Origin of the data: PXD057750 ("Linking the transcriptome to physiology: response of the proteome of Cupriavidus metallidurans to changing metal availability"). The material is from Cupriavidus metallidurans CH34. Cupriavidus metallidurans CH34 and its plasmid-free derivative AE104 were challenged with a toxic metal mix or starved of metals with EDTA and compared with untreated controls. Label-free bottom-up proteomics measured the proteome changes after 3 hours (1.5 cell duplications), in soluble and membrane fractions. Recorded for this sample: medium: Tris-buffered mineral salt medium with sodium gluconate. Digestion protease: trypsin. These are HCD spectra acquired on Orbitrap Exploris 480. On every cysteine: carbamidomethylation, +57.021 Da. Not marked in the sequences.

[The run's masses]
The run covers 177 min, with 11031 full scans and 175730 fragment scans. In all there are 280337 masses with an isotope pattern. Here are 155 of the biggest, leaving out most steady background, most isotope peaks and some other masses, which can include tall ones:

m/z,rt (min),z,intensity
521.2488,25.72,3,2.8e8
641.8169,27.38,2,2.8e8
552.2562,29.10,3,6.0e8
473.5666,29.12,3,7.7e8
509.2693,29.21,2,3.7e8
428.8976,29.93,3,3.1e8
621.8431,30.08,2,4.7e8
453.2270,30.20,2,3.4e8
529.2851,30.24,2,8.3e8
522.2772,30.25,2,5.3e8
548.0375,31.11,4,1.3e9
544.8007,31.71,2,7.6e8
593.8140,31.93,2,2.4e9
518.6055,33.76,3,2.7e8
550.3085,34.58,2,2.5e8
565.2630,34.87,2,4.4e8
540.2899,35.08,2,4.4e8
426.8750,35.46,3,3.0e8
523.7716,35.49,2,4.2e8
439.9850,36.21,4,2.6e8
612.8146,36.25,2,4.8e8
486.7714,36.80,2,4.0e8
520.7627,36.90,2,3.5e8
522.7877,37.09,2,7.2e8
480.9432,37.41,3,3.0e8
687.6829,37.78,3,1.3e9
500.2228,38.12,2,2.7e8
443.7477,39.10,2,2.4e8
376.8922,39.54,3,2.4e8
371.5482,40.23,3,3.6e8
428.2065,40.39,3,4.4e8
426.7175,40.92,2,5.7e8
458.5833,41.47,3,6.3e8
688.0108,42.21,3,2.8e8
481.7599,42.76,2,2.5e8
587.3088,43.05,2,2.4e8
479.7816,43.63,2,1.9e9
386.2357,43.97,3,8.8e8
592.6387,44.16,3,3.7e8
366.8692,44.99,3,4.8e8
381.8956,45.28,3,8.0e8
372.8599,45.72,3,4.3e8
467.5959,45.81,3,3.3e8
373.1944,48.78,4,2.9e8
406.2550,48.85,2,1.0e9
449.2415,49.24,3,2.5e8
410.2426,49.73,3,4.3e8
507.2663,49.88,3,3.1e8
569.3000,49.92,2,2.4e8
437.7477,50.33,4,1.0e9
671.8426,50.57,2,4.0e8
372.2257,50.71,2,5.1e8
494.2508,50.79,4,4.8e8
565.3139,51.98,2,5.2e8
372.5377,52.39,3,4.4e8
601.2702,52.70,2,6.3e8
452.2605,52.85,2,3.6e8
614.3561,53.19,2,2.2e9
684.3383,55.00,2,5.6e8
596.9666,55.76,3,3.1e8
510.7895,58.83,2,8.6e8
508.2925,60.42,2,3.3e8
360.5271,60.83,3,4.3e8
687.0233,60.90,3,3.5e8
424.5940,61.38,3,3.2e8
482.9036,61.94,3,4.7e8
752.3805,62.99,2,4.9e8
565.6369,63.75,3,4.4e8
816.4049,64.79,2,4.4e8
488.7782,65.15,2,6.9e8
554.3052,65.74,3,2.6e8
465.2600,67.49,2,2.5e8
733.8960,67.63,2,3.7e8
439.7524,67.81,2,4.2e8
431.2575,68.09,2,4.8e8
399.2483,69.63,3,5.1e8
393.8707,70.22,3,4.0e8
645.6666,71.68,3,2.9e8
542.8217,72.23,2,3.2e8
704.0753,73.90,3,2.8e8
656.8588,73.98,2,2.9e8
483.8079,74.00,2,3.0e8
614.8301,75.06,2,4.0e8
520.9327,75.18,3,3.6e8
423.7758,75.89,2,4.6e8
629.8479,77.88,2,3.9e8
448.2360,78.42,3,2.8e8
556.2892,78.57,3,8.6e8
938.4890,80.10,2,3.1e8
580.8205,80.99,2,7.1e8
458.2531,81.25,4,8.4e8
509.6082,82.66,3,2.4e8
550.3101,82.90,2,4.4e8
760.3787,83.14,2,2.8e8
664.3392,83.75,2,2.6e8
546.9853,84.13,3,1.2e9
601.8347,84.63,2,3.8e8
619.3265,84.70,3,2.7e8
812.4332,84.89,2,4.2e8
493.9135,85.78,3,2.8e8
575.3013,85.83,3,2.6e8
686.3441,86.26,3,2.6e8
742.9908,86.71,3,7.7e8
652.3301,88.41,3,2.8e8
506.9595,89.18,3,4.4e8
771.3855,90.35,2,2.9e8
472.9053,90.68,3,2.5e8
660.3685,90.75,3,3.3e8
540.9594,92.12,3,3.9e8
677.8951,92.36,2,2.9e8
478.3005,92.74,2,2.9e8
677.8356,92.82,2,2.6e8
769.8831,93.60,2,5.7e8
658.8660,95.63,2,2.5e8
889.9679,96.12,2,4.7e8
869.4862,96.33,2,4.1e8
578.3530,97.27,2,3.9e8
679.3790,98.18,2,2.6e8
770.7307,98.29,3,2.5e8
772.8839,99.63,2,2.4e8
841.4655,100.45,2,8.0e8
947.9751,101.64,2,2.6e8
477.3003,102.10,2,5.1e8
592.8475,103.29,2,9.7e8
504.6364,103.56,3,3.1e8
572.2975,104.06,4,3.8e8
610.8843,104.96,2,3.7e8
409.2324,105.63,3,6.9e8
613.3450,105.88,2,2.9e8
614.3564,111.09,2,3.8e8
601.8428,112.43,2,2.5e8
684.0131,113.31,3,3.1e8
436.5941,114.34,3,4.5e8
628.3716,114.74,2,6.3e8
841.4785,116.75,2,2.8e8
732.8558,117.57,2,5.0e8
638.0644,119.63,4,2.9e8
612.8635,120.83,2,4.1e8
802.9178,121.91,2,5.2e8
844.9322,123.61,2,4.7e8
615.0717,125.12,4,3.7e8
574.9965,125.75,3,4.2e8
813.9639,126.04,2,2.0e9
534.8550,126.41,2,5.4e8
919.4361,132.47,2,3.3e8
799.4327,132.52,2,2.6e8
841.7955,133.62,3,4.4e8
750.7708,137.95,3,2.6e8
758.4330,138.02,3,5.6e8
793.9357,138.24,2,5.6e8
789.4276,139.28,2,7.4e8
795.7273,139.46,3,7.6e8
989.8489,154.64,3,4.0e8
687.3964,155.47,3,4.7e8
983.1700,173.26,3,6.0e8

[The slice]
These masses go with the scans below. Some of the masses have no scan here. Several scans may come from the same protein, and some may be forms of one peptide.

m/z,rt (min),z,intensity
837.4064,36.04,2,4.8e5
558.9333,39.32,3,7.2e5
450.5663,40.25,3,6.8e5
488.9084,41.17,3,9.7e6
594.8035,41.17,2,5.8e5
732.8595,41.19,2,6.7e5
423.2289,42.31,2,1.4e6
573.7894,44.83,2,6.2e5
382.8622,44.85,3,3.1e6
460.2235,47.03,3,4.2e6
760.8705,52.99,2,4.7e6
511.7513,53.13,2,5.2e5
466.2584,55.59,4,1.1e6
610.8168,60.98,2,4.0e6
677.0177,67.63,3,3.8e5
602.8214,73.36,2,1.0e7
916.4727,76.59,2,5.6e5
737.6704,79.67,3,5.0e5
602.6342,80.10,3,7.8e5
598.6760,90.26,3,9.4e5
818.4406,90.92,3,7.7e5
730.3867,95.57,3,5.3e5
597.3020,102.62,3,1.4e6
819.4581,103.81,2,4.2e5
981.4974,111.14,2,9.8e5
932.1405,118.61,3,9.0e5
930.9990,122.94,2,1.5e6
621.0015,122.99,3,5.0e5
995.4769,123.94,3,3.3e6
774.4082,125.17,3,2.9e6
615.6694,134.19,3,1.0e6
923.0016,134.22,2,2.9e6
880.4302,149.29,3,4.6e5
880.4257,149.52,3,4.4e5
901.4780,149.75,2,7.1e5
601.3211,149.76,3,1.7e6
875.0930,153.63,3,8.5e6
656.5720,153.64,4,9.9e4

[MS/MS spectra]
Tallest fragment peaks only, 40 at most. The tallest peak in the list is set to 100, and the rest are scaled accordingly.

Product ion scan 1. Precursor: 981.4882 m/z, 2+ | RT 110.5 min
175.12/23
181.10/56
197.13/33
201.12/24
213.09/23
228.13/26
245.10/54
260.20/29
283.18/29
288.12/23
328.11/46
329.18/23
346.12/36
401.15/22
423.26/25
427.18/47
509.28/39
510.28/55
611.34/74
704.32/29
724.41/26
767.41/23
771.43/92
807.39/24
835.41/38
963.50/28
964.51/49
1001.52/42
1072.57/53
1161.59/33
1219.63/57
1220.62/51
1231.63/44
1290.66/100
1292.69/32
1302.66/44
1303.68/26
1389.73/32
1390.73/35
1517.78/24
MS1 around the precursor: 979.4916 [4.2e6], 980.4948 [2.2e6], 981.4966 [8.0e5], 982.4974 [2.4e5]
Top hit: DETVQVAFATEPGELISR
ID confidence: probable, 90%
Peak annotations:
175.12 → y1
771.43 → y7
1001.52 → y9
1072.57 → y10
1219.63 → y11
1290.66 → y12
1389.73 → y13
1517.78 → y14
346.12 → b3
328.11 → b3-H2O
427.18 → b4-H2O
1390.73 → y13 13C

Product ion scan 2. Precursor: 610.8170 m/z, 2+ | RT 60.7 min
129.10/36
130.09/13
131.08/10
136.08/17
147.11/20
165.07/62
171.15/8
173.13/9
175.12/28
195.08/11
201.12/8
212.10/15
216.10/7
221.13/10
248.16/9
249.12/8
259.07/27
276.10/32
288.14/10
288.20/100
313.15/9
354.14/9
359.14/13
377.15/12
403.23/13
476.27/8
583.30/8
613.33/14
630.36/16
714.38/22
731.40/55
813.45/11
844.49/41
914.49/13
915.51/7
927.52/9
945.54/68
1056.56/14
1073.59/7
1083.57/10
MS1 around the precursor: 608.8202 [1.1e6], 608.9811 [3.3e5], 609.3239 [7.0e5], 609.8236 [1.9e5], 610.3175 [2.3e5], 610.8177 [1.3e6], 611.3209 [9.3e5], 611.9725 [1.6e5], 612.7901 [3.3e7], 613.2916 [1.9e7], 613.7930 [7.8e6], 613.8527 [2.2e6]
Top hit: M[Oxidation]QTLTNIDLR
ID confidence: confident, 99%
Peak annotations:
175.12 → y1
288.20 → y2
403.23 → y3
630.36 → y5
731.40 → y6
844.49 → y7
945.54 → y8
1073.59 → y9
276.10 → b2
377.15 → b3
613.33 → y5-NH3
714.38 → y6-NH3
927.52 → y8-H2O
1056.56 → y9-NH3
212.10 → b2-CH4SO
259.07 → b2-NH3
313.15 → b3-CH4SO
359.14 → b3-H2O
216.10 → int TN

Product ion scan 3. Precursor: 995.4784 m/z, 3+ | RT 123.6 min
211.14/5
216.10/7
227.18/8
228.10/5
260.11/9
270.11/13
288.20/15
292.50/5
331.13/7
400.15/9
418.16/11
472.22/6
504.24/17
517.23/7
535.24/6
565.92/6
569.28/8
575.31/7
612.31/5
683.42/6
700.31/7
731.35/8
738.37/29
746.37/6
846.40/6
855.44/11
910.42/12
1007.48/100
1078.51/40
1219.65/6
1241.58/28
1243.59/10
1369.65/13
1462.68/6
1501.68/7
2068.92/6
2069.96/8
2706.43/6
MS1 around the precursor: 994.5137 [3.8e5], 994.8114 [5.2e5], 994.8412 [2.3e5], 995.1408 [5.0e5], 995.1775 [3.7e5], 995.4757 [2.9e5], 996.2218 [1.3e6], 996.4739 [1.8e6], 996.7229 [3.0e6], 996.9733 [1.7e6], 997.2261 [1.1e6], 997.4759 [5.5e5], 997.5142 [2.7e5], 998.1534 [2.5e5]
Top hit: STGGDVLTGKPGDWLMQYAPGDYGITER
ID confidence: probable, 90%
Peak annotations:
575.31 → y5
738.37 → y6
910.42 → y8
1007.48 → y9
504.24 → y9^2
1078.51 → y10
1241.58 → y11
1369.65 → y12
2068.92 → y18
418.16 → b5
517.23 → b6
731.35 → b8
228.10 → b3-H2O
400.15 → b5-H2O
612.31 → b7-H2O
216.10 → int TGG
260.11 → int MQ
270.11 → int PGD
331.13 → int TGGD
472.22 → int GDWL
700.31 → int PGDWLM

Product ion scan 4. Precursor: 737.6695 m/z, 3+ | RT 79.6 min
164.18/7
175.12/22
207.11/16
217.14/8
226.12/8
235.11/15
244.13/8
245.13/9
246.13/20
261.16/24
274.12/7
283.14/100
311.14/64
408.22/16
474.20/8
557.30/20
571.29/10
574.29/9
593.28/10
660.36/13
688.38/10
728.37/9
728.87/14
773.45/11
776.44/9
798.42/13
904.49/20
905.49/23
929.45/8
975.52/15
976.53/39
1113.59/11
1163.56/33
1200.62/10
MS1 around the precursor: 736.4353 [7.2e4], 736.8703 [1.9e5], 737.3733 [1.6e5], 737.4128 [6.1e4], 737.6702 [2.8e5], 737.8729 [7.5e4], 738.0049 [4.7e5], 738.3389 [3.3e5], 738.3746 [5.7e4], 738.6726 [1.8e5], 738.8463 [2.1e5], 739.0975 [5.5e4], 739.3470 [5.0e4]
Top hit: YFYASSGSGGAPHMAGVYFNK
ID confidence: probable, 90%
Peak annotations:
261.16 → y2
408.22 → y3
571.29 → y4
798.42 → y7
929.45 → y8
1163.56 → y10
311.14 → b2
474.20 → b3
244.13 → y2-NH3
283.14 → a2
207.11 → int YA-CO
226.12 → int GAP
235.11 → int YA
593.28 → int PHMAGV

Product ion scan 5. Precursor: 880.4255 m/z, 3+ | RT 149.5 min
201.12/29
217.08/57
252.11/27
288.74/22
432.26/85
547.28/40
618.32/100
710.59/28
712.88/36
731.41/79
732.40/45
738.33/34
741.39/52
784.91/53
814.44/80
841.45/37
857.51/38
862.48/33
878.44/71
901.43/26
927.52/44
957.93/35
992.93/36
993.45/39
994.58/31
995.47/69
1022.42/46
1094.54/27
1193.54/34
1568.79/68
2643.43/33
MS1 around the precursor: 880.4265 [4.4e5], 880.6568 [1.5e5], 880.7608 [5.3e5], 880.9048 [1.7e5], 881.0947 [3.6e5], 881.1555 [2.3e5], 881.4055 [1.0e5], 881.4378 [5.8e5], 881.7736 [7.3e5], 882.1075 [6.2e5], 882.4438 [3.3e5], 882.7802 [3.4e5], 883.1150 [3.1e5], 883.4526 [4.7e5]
Top hit: GGHLEDDGPGSLGLDDLLM[Oxidation]LADGTVR
ID confidence: probable, 90%
Peak annotations:
432.26 → y4
547.28 → y5
618.32 → y6
731.41 → y7
878.44 → y8
252.11 → b3
1022.42 → b11
814.44 → y8-CH4SO

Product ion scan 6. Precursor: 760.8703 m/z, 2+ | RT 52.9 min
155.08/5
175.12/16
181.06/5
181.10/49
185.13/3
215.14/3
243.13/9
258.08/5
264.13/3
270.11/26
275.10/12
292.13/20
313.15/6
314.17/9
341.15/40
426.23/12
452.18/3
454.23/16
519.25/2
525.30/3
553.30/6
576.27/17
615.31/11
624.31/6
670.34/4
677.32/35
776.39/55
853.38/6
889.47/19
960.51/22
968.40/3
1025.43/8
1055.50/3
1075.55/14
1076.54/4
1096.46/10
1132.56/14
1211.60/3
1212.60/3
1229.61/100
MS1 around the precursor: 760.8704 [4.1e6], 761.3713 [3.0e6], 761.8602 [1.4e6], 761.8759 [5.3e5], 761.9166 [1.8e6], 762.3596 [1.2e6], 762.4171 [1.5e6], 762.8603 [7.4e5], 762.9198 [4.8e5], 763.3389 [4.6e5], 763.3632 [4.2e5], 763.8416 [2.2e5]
Top hit: YQPGDAIVTGATGDR
ID confidence: confident, 99%
Peak annotations:
175.12 → y1
519.25 → y5
576.27 → y6
677.32 → y7
776.39 → y8
889.47 → y9
960.51 → y10
1132.56 → y12
1229.61 → y13
615.31 → y13^2
292.13 → b2
1211.60 → y13-H2O
1212.60 → y13-NH3
670.34 → y14-H2O^2
275.10 → b2-NH3
264.13 → a2
155.08 → int PG
185.13 → int AI
270.11 → int PGD
341.15 → int PGDA
454.23 → int PGDAI
553.30 → int PGDAIV

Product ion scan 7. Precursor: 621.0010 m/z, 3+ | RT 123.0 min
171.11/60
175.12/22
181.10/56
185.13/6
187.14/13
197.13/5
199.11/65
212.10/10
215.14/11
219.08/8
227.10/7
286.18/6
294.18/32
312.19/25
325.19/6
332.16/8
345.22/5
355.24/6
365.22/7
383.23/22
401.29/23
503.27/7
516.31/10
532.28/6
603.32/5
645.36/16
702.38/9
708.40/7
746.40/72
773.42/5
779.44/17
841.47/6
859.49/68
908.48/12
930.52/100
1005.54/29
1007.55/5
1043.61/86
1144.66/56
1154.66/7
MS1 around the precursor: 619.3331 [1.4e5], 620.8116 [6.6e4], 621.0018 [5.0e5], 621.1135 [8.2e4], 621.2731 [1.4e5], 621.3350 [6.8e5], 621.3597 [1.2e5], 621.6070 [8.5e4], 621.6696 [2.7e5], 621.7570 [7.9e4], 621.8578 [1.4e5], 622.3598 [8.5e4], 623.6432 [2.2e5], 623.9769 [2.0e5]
Top hit: AM[Oxidation]LVTPNLPEASYLLGR
ID confidence: probable, 90%
Peak annotations:
175.12 → y1
345.22 → y3
708.40 → y6
779.44 → y7
908.48 → y8
1005.54 → y9
503.27 → y9^2
219.08 → b2
332.16 → b3
532.28 → b5

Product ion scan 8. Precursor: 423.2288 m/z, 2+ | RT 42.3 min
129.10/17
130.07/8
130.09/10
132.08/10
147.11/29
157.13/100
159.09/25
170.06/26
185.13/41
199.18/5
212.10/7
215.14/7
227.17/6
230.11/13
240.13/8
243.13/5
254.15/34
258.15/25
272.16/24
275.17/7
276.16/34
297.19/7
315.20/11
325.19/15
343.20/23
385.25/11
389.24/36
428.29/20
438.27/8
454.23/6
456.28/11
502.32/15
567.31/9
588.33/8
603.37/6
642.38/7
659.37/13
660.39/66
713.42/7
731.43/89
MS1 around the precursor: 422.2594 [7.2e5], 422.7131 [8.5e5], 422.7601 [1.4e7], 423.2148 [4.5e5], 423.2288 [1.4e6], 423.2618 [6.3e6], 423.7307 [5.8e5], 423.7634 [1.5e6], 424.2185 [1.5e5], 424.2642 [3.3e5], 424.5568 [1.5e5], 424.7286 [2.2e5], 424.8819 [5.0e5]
Top hit: WALAEGAK
ID confidence: likely, 80%
Alternatives: something unlisted (unlikely, 20%)
Peak annotations:
147.11 → y1
275.17 → y3
588.33 → y6
659.37 → y7
129.10 → y1-H2O
130.09 → y1-NH3
258.15 → y3-NH3
159.09 → immonium W
Probable co-eluting peptide: IAGTLLEK, 2+, precursor 422.76. Ions: b2 185.13, y2 276.16, b4 343.20, y3 389.24, b5 456.28, y4 502.32, y5 603.37, y6 660.39, y7 731.43

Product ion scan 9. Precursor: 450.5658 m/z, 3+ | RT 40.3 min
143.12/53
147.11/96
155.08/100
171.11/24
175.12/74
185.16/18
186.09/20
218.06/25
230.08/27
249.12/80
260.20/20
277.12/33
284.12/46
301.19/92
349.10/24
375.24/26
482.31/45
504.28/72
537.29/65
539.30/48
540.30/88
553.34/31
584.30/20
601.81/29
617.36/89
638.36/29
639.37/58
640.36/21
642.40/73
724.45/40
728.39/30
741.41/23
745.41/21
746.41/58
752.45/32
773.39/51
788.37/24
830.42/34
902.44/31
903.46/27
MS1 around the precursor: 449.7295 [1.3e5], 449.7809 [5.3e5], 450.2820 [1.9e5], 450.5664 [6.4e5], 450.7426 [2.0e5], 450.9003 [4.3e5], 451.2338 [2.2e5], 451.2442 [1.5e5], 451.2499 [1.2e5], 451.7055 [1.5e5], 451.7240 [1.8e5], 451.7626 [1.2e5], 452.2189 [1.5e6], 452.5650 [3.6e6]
Top hit: FEAVYRPADGPK
ID confidence: confident, 99%
Peak annotations:
147.11 → y1
301.19 → y3
584.30 → y6
903.46 → y8
537.29 → y10^2
601.81 → y11^2
277.12 → b2
249.12 → a2
284.12 → int PAD

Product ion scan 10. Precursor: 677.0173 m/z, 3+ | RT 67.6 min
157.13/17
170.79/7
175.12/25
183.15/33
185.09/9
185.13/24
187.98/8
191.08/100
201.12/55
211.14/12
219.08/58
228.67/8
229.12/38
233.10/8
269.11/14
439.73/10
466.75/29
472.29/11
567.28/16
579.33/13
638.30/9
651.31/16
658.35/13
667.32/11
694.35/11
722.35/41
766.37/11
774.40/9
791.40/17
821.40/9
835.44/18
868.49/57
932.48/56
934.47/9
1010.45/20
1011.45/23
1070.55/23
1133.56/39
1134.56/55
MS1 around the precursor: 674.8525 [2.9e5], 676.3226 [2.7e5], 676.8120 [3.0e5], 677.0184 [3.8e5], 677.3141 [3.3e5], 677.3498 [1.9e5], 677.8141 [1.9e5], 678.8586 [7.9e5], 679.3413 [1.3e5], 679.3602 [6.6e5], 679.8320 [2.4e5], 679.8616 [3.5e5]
Top hit: LAVQGNEALPSASPDEFRK
ID confidence: probable, 90%
Peak annotations:
579.33 → y4
694.35 → y5
791.40 → y6
439.73 → y7^2
1133.56 → y10
567.28 → y10^2
185.13 → b2
766.37 → b8-NH3
157.13 → a2

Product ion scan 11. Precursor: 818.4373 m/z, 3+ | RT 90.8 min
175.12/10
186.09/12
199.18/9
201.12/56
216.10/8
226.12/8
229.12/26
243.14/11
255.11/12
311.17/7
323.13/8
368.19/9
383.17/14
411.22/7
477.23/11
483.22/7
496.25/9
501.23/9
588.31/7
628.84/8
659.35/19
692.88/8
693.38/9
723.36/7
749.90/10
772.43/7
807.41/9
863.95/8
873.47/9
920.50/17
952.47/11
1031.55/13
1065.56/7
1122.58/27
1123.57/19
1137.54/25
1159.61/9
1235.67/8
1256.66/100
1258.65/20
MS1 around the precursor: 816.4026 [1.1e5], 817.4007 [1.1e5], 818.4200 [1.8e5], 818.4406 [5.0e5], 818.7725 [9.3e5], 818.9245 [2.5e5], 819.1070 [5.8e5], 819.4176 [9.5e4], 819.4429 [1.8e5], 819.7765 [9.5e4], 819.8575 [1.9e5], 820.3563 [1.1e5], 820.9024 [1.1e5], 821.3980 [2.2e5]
Top hit: DLGQSIIIDNKPGAGTTIAAEAAAR
ID confidence: confident, 99%
Peak annotations:
175.12 → y1
588.31 → y6
659.35 → y7
772.43 → y8
873.47 → y9
1031.55 → y11
1159.61 → y13
1256.66 → y14
628.84 → y14^2
692.88 → y15^2
749.90 → y16^2
807.41 → y17^2
863.95 → y18^2
920.50 → y19^2
229.12 → b2
501.23 → b5
483.22 → b5-H2O
201.12 → a2
216.10 → int QS
226.12 → int PGA
243.14 → int NK
693.38 → y15^2 13C
Probable co-eluting peptide: GGAGGTIGLTQFVNTDK, 2+, precursor 818.42. Ions: b3 186.09, y4 477.23, y8 952.47, y9 1065.56, y10 1122.58, y11 1235.67

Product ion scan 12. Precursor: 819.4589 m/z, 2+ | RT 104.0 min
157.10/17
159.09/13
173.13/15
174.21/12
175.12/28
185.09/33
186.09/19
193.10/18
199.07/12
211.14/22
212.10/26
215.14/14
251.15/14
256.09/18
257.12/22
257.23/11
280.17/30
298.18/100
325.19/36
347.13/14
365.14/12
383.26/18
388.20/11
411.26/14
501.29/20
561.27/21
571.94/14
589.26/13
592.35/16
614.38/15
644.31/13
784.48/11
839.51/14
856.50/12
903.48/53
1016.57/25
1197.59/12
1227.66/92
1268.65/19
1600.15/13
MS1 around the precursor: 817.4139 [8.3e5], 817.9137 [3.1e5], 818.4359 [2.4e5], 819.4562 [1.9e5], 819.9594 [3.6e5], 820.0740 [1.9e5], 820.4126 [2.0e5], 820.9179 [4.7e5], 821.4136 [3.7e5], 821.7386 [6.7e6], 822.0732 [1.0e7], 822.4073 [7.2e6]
Top hit: SPLLPNLPTVSESGVK
ID confidence: probable, 90%
Peak annotations:
903.48 → y9
1016.57 → y10
1227.66 → y12
185.09 → b2
298.18 → b3
411.26 → b4
280.17 → b3-H2O
157.10 → a2
383.26 → a4
211.14 → int PL
212.10 → int PN
325.19 → int LPN

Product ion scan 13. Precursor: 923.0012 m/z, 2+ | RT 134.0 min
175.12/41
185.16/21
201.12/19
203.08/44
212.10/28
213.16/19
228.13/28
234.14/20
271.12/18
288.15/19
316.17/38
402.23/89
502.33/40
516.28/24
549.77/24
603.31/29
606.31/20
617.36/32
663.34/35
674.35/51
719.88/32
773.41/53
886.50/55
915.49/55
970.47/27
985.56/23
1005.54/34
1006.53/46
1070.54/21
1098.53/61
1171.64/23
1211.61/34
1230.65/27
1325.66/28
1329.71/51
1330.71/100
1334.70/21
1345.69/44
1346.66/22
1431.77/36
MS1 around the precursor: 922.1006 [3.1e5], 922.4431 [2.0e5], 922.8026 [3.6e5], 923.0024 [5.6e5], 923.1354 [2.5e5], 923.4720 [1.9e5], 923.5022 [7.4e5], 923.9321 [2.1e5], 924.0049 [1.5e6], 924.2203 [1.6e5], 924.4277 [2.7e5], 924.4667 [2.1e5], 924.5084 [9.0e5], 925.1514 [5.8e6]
Compared with scan 7, this peptide measures about 15.99 Da lighter. Shared peaks include scan 7's y1 and y9. Shifted by that mass: scan 7's b2 to 203.08, b3 to 316.17, b5 to 516.28.
Top hit: AMLVTPNLPEASYLLGR
ID confidence: probable, 90%
Peak annotations:
175.12 → y1
1005.54 → y9
1329.71 → y12
203.08 → b2
316.17 → b3
516.28 → b5

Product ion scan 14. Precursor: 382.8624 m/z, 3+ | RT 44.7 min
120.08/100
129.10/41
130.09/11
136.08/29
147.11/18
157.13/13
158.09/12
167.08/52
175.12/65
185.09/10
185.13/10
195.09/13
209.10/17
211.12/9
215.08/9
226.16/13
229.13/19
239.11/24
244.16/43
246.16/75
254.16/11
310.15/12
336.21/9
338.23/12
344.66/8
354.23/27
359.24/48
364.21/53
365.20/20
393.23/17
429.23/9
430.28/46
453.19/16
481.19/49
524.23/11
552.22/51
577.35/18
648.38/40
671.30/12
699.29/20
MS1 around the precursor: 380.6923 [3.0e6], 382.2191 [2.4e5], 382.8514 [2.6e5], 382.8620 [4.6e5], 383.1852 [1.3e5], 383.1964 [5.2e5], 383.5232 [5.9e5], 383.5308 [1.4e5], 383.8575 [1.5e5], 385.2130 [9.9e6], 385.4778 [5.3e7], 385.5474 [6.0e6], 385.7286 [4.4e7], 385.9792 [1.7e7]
Top hit: EMTHAFAIAR
ID confidence: confident, 99%
Peak annotations:
175.12 → y1
246.16 → y2
359.24 → y3
430.28 → y4
577.35 → y5
648.38 → y6
393.23 → y7^2
158.09 → y1-NH3
229.13 → y2-NH3
481.19 → b4-H2O
552.22 → b5-H2O
699.29 → b6-H2O
157.13 → int AI-CO
185.13 → int AI
209.10 → int HA
211.12 → int TH-CO
239.11 → int TH
310.15 → int THA
120.08 → immonium F

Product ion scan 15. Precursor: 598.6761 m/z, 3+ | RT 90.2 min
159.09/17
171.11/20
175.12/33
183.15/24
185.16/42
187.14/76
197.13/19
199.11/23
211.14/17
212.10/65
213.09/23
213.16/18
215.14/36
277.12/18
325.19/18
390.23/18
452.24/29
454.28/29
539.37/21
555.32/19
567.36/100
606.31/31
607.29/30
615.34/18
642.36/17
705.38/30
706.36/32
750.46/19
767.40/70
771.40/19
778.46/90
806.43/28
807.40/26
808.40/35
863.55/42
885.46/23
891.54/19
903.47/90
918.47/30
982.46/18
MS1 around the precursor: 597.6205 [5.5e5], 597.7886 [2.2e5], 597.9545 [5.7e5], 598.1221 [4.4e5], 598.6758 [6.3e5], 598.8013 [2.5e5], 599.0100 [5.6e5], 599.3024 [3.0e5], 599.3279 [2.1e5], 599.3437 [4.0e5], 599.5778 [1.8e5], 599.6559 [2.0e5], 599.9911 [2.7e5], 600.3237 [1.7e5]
Against scan 12, this peptide measures about 156.10 Da heavier. Recurring here: that scan's y9. Moved by the same mass: that scan's b3 to 454.28 (b4 here), b4 to 567.36 (b5 here).
Top hit: RSPLLPNLPTVSESGVK
ID confidence: confident, 99%
Peak annotations:
390.23 → y4
606.31 → y6
705.38 → y7
806.43 → y8
903.47 → y9
452.24 → y9^2
454.28 → b4
567.36 → b5
778.46 → b7
891.54 → b8
885.46 → y9-H2O
539.37 → a5
750.46 → a7
863.55 → a8
325.19 → int LPN

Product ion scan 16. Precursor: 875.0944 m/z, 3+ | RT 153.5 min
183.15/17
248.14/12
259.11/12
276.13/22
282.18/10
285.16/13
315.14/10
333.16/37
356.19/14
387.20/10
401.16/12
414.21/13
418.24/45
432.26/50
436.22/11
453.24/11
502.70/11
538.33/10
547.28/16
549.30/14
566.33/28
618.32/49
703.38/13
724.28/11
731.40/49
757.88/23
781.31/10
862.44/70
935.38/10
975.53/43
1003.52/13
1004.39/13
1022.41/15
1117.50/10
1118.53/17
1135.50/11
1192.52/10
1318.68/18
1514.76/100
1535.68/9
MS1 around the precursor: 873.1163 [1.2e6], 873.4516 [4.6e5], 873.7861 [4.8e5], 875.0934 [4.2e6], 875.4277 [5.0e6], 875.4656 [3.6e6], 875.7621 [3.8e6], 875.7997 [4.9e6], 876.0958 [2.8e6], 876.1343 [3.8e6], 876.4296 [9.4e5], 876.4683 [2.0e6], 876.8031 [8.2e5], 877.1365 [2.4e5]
Compared with scan 5, the neutral mass is about 15.99 Da lighter. Shared peaks include that scan's b11, y4, y5, y6 and y7. Shifted by that mass: that scan's y8 to 862.44.
Top hit: GGHLEDDGPGSLGLDDLLMLADGTVR
ID confidence: confident, 99%
Peak annotations:
432.26 → y4
547.28 → y5
618.32 → y6
731.40 → y7
862.44 → y8
975.53 → y9
1318.68 → y12
724.28 → b7
781.31 → b8
935.38 → b10
1022.41 → b11
1135.50 → b12
1192.52 → b13
1535.68 → b16
502.70 → b11-H2O^2
1117.50 → b12-H2O

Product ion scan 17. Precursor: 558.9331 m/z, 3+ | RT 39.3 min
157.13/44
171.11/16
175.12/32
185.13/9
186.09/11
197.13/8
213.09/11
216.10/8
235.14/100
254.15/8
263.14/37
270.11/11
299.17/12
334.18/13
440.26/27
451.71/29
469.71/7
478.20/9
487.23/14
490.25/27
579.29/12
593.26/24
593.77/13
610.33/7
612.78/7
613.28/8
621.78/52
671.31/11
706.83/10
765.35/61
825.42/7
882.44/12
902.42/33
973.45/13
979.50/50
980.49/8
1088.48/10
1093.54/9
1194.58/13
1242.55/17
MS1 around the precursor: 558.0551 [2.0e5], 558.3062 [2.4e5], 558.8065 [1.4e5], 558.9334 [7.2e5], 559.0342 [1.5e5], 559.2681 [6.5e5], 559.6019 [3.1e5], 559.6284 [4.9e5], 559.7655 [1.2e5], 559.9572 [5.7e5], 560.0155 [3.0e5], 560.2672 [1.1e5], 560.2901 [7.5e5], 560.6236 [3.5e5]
Top hit: YVAVGPN[Deamidated]AHGESGPYR
ID confidence: confident, 99%
Peak annotations:
175.12 → y1
579.29 → y5
765.35 → y7
902.42 → y8
451.71 → y8^2
973.45 → y9
487.23 → y9^2
1088.48 → y10
593.26 → y11^2
1242.55 → y12
621.78 → y12^2
671.31 → y13^2
706.83 → y14^2
263.14 → b2
334.18 → b3
612.78 → y12-H2O^2
613.28 → y12-NH3^2
235.14 → a2
171.11 → int VA
213.09 → int PN[Deamidated]
254.15 → int VGP
270.11 → int GPN[Deamidated]
478.20 → int PN[Deamidated]AHG

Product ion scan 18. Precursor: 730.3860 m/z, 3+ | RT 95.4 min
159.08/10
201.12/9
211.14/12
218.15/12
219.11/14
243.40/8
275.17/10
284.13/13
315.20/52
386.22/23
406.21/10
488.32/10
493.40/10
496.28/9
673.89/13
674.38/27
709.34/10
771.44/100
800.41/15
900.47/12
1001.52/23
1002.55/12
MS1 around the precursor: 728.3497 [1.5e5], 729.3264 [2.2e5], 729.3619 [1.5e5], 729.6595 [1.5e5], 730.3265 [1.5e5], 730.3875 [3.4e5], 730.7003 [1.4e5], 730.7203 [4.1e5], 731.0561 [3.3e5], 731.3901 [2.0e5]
Top hit: VKDETVQVAFATEPGELISR
ID confidence: probable, 90%
Peak annotations:
488.32 → y4
674.38 → y6
771.44 → y7
386.22 → y7^2
900.47 → y8
1001.52 → y9
800.41 → b7
211.14 → b2-NH3
315.20 → a3
201.12 → int TV
219.11 → int AF
284.13 → int EPG

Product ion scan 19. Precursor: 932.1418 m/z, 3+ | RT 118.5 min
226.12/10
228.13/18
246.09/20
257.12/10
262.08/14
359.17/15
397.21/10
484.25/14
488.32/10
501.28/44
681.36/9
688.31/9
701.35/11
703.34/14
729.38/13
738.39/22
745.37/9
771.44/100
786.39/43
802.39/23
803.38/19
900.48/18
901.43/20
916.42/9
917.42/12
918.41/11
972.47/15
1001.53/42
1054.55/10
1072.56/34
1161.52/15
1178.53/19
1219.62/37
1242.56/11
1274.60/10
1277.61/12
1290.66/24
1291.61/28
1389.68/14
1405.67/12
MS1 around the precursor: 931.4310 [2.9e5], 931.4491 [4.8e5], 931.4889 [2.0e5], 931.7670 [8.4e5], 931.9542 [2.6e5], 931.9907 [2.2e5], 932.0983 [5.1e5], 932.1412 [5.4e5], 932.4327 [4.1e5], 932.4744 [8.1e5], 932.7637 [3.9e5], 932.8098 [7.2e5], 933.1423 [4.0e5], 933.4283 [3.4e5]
Compared with scan 18, the neutral mass is about 605.27 Da heavier. The peaks in common include scan 18's y4, y7, y8 and y9. Moved by the same mass: that scan's b7 to 1405.67 (b12 here).
Top hit: AANWYVKDETVQVAFATEPGELISR
ID confidence: probable, 90%
Peak annotations:
488.32 → y4
771.44 → y7
900.48 → y8
1001.53 → y9
1072.56 → y10
1219.62 → y11
1290.66 → y12
257.12 → b3
1178.53 → b10
1277.61 → b11
1405.67 → b12
703.34 → b12^2
1054.55 → y10-H2O
688.31 → b6-NH3
1161.52 → b10-NH3
228.13 → int VQ
397.21 → int PGEL
Probable co-eluting peptide: NMITGAAQMDGAILVCSAADGPM[Oxidation]PQTR, 3+, precursor 931.43. Ions: b2 246.09, b3 359.17, y4 501.28, y6 745.37, b9 918.41

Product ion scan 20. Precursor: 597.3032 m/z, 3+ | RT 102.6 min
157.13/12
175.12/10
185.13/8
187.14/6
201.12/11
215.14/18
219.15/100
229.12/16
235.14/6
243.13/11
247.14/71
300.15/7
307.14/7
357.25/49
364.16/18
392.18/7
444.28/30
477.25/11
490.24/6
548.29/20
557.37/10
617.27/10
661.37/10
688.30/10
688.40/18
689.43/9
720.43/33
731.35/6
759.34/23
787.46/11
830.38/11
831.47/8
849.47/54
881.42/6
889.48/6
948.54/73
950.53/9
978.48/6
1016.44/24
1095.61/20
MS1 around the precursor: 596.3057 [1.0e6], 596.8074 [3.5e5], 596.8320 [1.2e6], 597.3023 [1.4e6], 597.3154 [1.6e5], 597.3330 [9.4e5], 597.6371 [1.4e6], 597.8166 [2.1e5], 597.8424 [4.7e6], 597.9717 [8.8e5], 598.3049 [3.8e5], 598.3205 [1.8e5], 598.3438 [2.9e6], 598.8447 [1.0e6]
Top hit: RAEMEAAAADLLALGCK
ID confidence: confident, 99%
Peak annotations:
307.14 → y2
364.16 → y3
477.25 → y4
548.29 → y5
661.37 → y6
889.48 → y8
617.27 → b5
759.34 → b7
830.38 → b8
1016.44 → b10
731.35 → a7
Probable co-eluting peptide: VFVEYLSPLK, 2+, precursor 597.84. Ions: b2 247.14, y3 357.25, y4 444.28, y5 557.37, y6 720.43, y7 849.47, y8 948.54, y9 1095.61

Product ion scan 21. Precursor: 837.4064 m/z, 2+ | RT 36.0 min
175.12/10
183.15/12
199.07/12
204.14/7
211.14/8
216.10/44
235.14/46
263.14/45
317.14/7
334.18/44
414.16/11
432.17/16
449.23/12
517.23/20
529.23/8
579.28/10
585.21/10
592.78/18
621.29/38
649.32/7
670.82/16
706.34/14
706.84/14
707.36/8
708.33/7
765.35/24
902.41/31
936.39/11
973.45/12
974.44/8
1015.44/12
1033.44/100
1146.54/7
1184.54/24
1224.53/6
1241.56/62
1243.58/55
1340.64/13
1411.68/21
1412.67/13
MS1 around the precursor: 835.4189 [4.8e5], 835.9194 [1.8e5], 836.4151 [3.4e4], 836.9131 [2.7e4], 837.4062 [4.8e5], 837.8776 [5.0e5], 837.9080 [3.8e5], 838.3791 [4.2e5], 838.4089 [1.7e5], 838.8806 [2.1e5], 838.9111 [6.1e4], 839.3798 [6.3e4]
Compared with scan 17, this peptide measures about 0.98 Da lighter. The peaks in common include scan 17's b2, b3, y1, y5, y7, y8 and y9. Shifted by that mass, divided by the ion's charge: scan 17's y11^2 to 592.78, y12 to 1241.56, y12^2 to 621.29, y13^2 to 670.82, y14^2 to 706.34.
Top hit: YVAVGPNAHGESGPYR
ID confidence: confident, 99%
Peak annotations:
175.12 → y1
579.28 → y5
708.33 → y6
765.35 → y7
902.41 → y8
973.45 → y9
1184.54 → y11
592.78 → y11^2
1241.56 → y12
621.29 → y12^2
1340.64 → y13
670.82 → y13^2
1411.68 → y14
706.34 → y14^2
263.14 → b2
334.18 → b3
1224.53 → y12-NH3
235.14 → a2
706.84 → y14^2 13C

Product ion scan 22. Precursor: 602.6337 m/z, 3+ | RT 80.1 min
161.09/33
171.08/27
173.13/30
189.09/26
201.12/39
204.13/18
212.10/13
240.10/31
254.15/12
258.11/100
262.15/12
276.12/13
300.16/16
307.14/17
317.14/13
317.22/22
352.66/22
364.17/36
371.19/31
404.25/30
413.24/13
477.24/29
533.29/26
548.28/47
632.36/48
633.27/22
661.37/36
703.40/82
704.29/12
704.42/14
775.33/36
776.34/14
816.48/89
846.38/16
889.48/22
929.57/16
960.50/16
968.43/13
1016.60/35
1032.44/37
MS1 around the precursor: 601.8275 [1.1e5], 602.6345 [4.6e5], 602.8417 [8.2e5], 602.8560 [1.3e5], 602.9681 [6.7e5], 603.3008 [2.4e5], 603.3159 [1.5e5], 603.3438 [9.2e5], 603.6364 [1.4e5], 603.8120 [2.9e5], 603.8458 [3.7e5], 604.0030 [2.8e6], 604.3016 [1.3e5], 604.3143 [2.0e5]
Relative to scan 20, the neutral mass is about 15.99 Da heavier. Shared peaks include scan 20's y2, y3, y4, y5, y6 and y8. Moved by the same mass: scan 20's b5 to 633.27, b7 to 775.33, b8 to 846.38, b10 to 1032.44.
Top hit: RAEM[Oxidation]EAAAADLLALGCK
ID confidence: confident, 99%
Peak annotations:
307.14 → y2
364.17 → y3
477.24 → y4
548.28 → y5
661.37 → y6
889.48 → y8
960.50 → y9
633.27 → b5
317.14 → b5^2
352.66 → b6^2
775.33 → b7
846.38 → b8
1032.44 → b10
258.11 → int AAD
300.16 → int ADL
371.19 → int AADL
413.24 → int ADLL

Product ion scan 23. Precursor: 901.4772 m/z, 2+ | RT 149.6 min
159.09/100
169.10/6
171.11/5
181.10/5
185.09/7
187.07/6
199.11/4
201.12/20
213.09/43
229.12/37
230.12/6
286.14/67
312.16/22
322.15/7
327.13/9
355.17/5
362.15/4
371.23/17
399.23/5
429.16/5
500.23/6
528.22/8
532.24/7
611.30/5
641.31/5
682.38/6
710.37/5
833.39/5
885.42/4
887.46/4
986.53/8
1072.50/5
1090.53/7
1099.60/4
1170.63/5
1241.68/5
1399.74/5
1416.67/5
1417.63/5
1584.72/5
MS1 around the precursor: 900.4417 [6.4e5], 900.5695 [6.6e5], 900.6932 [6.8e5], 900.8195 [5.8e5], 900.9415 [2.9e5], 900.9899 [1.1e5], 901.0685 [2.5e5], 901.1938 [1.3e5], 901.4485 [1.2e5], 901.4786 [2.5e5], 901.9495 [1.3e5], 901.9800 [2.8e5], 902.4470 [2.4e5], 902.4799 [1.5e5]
Top hit: TGMLGTAAIVEAVAGAVDR
ID confidence: probable, 90%
Peak annotations:
887.46 → y9
986.53 → y10
1099.60 → y11
1170.63 → y12
1241.68 → y13
1399.74 → y15

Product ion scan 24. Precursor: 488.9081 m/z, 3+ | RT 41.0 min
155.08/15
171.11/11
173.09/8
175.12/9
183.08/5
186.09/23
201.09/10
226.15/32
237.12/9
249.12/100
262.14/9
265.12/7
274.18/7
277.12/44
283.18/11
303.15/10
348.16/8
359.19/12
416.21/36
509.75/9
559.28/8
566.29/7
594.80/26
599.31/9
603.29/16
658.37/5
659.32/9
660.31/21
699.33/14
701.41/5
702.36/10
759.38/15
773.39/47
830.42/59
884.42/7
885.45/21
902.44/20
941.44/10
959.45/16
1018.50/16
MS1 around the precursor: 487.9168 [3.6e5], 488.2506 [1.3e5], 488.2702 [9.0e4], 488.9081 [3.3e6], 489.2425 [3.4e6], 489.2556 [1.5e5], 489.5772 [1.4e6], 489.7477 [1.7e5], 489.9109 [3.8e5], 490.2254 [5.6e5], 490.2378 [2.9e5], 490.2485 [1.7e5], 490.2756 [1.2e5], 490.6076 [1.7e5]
Relative to scan 9, the neutral mass is about 115.03 Da heavier. Recurring here: that scan's b2. Moved by the same mass, divided by the ion's charge: scan 9's y1 to 262.14 (y2 here), y3 to 416.21 (y4 here), y6 to 699.33 (y7 here), y8 to 1018.50 (y9 here), y10^2 to 594.80 (y11^2 here).
Top hit: FEAVYRPADGPKD
ID confidence: confident, 99%
Peak annotations:
262.14 → y2
359.19 → y3
416.21 → y4
699.33 → y7
1018.50 → y9
509.75 → y9^2
559.28 → y10^2
594.80 → y11^2
659.32 → y12^2
277.12 → b2
348.16 → b3
249.12 → a2
155.08 → int GP
171.11 → int AV
173.09 → int EA-CO
183.08 → int EA-H2O
201.09 → int EA
226.15 → int PK
283.18 → int GPK
566.29 → int PADGPK

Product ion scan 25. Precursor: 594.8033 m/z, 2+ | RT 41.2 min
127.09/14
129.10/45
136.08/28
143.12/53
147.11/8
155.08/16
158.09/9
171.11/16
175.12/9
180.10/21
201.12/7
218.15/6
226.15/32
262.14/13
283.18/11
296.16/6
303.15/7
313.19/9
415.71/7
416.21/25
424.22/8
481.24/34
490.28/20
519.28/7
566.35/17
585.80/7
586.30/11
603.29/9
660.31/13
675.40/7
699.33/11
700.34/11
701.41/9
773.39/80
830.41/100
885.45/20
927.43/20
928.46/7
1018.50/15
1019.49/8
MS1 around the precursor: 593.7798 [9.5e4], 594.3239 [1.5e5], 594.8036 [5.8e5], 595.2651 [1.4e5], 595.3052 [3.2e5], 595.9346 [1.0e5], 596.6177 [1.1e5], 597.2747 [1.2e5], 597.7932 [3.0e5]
Compared with scan 24, the neutral mass is about 276.11 Da lighter. The two peak together, so the shorter may have broken off the longer in the ion source. Shared peaks include that scan's y2, y4, y7 and y9.
Top hit: AVYRPADGPKD
ID confidence: confident, 98%
Peak annotations:
262.14 → y2
416.21 → y4
699.33 → y7
1018.50 → y9
171.11 → b2
490.28 → b4
773.39 → b7
830.41 → b8
415.71 → b8^2
519.28 → b10-H2O^2
143.12 → a2
585.80 → prec-H2O^2
127.09 → int GP-CO
155.08 → int GP
226.15 → int PK
283.18 → int GPK
136.08 → immonium Y

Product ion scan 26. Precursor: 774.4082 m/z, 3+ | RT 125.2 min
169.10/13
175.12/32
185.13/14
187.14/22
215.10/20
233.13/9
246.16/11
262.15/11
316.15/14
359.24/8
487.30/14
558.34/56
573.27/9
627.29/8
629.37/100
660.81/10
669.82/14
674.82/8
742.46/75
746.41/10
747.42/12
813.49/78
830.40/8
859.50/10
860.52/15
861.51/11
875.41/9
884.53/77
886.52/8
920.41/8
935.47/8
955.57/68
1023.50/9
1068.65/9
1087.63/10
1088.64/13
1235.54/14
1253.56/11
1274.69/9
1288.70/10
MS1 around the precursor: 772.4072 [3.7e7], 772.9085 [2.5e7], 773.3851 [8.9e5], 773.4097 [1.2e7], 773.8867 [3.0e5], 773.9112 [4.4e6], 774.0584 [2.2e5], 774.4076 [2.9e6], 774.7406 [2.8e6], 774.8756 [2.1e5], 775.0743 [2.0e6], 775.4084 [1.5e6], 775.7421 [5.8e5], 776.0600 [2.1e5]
Top hit: VDTPNLHGTGCTLAAAIAAQLAR
ID confidence: confident, 99%
Peak annotations:
175.12 → y1
246.16 → y2
359.24 → y3
487.30 → y4
558.34 → y5
629.37 → y6
742.46 → y7
813.49 → y8
884.53 → y9
955.57 → y10
1068.65 → y11
215.10 → b2
316.15 → b3
1253.56 → b12
627.29 → b12^2
1235.54 → b12-H2O
674.82 → b13-H2O^2
185.13 → int LA

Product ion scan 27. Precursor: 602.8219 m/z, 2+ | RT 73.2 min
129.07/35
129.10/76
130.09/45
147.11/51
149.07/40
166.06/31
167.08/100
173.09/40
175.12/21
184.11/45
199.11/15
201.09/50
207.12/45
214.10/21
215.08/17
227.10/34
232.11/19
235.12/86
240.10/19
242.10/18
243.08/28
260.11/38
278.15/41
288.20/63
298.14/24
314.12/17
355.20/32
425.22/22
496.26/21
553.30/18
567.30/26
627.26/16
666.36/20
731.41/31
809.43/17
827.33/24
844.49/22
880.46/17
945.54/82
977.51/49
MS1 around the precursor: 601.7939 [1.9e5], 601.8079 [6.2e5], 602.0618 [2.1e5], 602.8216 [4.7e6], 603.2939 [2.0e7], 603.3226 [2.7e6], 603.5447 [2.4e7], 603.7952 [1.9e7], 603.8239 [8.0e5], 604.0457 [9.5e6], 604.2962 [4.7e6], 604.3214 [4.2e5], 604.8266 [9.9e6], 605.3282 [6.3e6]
Against scan 2, this peptide measures about 15.99 Da lighter. Recurring here: scan 2's y1, y2, y7 and y8. Moved by the same mass: that scan's b2 to 260.11.
Top hit: MQTLTNIDLR
ID confidence: confident, 99%
Peak annotations:
175.12 → y1
288.20 → y2
844.49 → y7
945.54 → y8
260.11 → b2
242.10 → b2-H2O
243.08 → b2-NH3
232.11 → a2
Probable co-eluting peptide: QMAEQGAEPHPEKPAELAAFMK, 4+, precursor 603.29. Ions: y1 147.11, y2 278.15, y3 425.22, y4 496.26, y5 567.30, y7 809.43, y8 880.46, y9 977.51

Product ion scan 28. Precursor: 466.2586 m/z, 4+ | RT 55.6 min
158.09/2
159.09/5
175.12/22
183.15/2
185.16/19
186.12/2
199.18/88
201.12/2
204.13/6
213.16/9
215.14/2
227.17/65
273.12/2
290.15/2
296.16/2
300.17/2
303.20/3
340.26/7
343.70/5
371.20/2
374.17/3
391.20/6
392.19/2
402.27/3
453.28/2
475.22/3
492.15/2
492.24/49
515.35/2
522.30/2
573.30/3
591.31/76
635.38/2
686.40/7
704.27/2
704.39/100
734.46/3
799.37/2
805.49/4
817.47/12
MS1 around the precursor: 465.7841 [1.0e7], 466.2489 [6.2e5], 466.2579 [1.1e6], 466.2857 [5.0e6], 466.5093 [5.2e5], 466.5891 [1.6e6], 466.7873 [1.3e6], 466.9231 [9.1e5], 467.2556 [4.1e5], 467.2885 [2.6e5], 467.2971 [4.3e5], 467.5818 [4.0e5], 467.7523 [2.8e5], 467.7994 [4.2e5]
Top hit: none found
Some peaks fit a peptide that may have been co-isolated: LLIVTTDR, 2+, precursor 465.78. Ions: y1 175.12, b2 227.17, y2 290.15, b3 340.26, y3 391.20, y4 492.24, y5 591.31, y6 704.39, y7 817.47

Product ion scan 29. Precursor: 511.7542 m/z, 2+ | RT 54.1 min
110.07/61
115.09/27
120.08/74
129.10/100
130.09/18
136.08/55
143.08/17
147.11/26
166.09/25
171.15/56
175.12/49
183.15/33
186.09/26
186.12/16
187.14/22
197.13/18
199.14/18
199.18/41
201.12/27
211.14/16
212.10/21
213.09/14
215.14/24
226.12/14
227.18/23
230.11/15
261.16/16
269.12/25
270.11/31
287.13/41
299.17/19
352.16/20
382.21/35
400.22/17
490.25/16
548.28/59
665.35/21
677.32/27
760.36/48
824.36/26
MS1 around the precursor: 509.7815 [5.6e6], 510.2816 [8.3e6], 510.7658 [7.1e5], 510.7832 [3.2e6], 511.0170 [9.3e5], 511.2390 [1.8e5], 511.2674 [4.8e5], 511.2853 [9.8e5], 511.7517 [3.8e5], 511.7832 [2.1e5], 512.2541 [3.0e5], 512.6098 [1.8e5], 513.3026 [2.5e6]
Top hit: no confident match

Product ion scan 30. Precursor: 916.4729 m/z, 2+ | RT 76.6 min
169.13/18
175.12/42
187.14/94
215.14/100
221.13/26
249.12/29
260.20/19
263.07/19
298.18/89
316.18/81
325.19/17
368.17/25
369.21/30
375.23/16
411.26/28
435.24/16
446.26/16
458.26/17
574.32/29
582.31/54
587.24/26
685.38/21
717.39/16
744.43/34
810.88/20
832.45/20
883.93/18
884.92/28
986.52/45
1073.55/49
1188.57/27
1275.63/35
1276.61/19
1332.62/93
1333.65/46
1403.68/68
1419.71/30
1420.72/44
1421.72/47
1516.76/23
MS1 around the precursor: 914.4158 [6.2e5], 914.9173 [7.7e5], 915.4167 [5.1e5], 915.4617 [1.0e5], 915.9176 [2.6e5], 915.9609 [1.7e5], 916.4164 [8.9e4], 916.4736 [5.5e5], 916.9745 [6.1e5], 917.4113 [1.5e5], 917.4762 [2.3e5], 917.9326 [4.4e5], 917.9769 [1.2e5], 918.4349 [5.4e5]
Top hit: TLTIAGSDSGGGAGIQADLK
ID confidence: confident, 99%
Peak annotations:
260.20 → y2
375.23 → y3
446.26 → y4
574.32 → y5
744.43 → y7
986.52 → y11
1073.55 → y12
1188.57 → y13
1275.63 → y14
1332.62 → y15
1403.68 → y16
1516.76 → y17
215.14 → b2
316.18 → b3
298.18 → b3-H2O
411.26 → b4-H2O
187.14 → a2

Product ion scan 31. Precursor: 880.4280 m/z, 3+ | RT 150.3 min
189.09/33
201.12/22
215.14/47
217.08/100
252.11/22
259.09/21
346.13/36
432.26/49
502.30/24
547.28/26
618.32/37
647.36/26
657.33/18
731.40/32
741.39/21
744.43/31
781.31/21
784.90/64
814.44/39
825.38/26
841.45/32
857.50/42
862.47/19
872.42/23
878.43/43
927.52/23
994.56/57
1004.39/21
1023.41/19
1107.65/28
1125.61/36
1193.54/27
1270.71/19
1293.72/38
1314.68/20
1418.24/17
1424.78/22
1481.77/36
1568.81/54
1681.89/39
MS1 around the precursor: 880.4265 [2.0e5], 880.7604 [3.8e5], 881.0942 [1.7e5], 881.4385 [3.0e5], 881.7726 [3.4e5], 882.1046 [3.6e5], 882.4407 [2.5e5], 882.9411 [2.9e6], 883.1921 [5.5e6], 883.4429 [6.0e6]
Same precursor as scan 5. The peaks in common include that scan's b3, y4, y5, y6, y7 and y8.
Top hit: GGHLEDDGPGSLGLDDLLM[Oxidation]LADGTVR
ID confidence: probable, 90%
Peak annotations:
432.26 → y4
547.28 → y5
618.32 → y6
731.40 → y7
878.43 → y8
252.11 → b3
781.31 → b8
814.44 → y8-CH4SO
927.52 → y9-CH4SO
1004.39 → b11-H2O
872.42 → b18-H2O^2

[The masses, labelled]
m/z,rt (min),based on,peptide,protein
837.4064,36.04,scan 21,YVAVGPNAHGESGPYR,PGDYG protein (Q1LS22)
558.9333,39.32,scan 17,YVAVGPN[Deamidated]AHGESGPYR,PGDYG protein (Q1LS22)
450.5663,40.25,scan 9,FEAVYRPADGPK,PGDYG protein (Q1LS22)
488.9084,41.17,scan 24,FEAVYRPADGPKD,PGDYG protein (Q1LS22)
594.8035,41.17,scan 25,AVYRPADGPKD,PGDYG protein (Q1LS22)
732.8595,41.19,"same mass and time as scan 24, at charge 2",FEAVYRPADGPKD,PGDYG protein (Q1LS22)
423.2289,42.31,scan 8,WALAEGAK (uncertain),"bugT, if the peptide is right"
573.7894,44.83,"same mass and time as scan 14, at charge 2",EMTHAFAIAR,PGDYG protein (Q1LS22)
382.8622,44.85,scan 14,EMTHAFAIAR,PGDYG protein (Q1LS22)
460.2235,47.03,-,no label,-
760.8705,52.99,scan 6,YQPGDAIVTGATGDR,PGDYG protein (Q1LS22)
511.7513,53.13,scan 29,no label,-
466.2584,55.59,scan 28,no label,-
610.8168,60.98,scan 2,M[Oxidation]QTLTNIDLR,PGDYG protein (Q1LS22)
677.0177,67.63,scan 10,LAVQGNEALPSASPDEFRK,bugT
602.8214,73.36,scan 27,MQTLTNIDLR,PGDYG protein (Q1LS22)
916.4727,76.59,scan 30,TLTIAGSDSGGGAGIQADLK,thiD
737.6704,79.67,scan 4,YFYASSGSGGAPHMAGVYFNK,bugT
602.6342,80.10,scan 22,RAEM[Oxidation]EAAAADLLALGCK,thiD
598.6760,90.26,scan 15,RSPLLPNLPTVSESGVK,bugT
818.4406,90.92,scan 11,DLGQSIIIDNKPGAGTTIAAEAAAR,bugT
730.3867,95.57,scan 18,VKDETVQVAFATEPGELISR,PGDYG protein (Q1LS22)
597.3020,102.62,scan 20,RAEMEAAAADLLALGCK,thiD
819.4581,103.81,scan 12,SPLLPNLPTVSESGVK,bugT
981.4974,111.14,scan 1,DETVQVAFATEPGELISR,PGDYG protein (Q1LS22)
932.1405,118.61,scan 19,AANWYVKDETVQVAFATEPGELISR,PGDYG protein (Q1LS22)
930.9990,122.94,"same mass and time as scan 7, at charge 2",AM[Oxidation]LVTPNLPEASYLLGR,thiD
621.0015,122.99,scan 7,AM[Oxidation]LVTPNLPEASYLLGR,thiD
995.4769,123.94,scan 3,STGGDVLTGKPGDWLMQYAPGDYGITER,PGDYG protein (Q1LS22)
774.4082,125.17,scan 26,VDTPNLHGTGCTLAAAIAAQLAR,thiD
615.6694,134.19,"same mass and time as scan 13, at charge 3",AMLVTPNLPEASYLLGR,thiD
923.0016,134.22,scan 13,AMLVTPNLPEASYLLGR,thiD
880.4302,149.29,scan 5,GGHLEDDGPGSLGLDDLLM[Oxidation]LADGTVR,thiD
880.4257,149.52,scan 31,GGHLEDDGPGSLGLDDLLM[Oxidation]LADGTVR,thiD
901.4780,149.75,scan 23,TGMLGTAAIVEAVAGAVDR,thiD
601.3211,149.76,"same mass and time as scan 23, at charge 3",TGMLGTAAIVEAVAGAVDR,thiD
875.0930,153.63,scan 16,GGHLEDDGPGSLGLDDLLMLADGTVR,thiD
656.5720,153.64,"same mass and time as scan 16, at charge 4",GGHLEDDGPGSLGLDDLLMLADGTVR,thiD

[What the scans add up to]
- Scans 1, 2, 3, 6, 9, 14, 17, 18, 19, 21, 24, 25 and 27: 11 peptides of PGDYG protein (Rmet_0168, Q1LS22). These scans cover residues 1-10, 14-38, 44-58, 70-85, 95-132 and 135-147 of its 147 residues.
- Scans 4, 10, 11, 12 and 15: 5 peptides of Extra-cytoplasmic solute receptor (bugT, Q1LFV8). These scans cover residues 61-85, 157-177, 232-248 and 289-307 of its 328 residues. Scan 8 may belong here too.
- Scans 5, 7, 13, 16, 20, 22, 23, 26, 30 and 31: 6 peptides of hydroxymethylpyrimidine kinase (thiD, Q1LS21). These scans cover residues 8-27, 80-98, 135-151, 156-172, 178-203 and 210-232 of its 276 residues.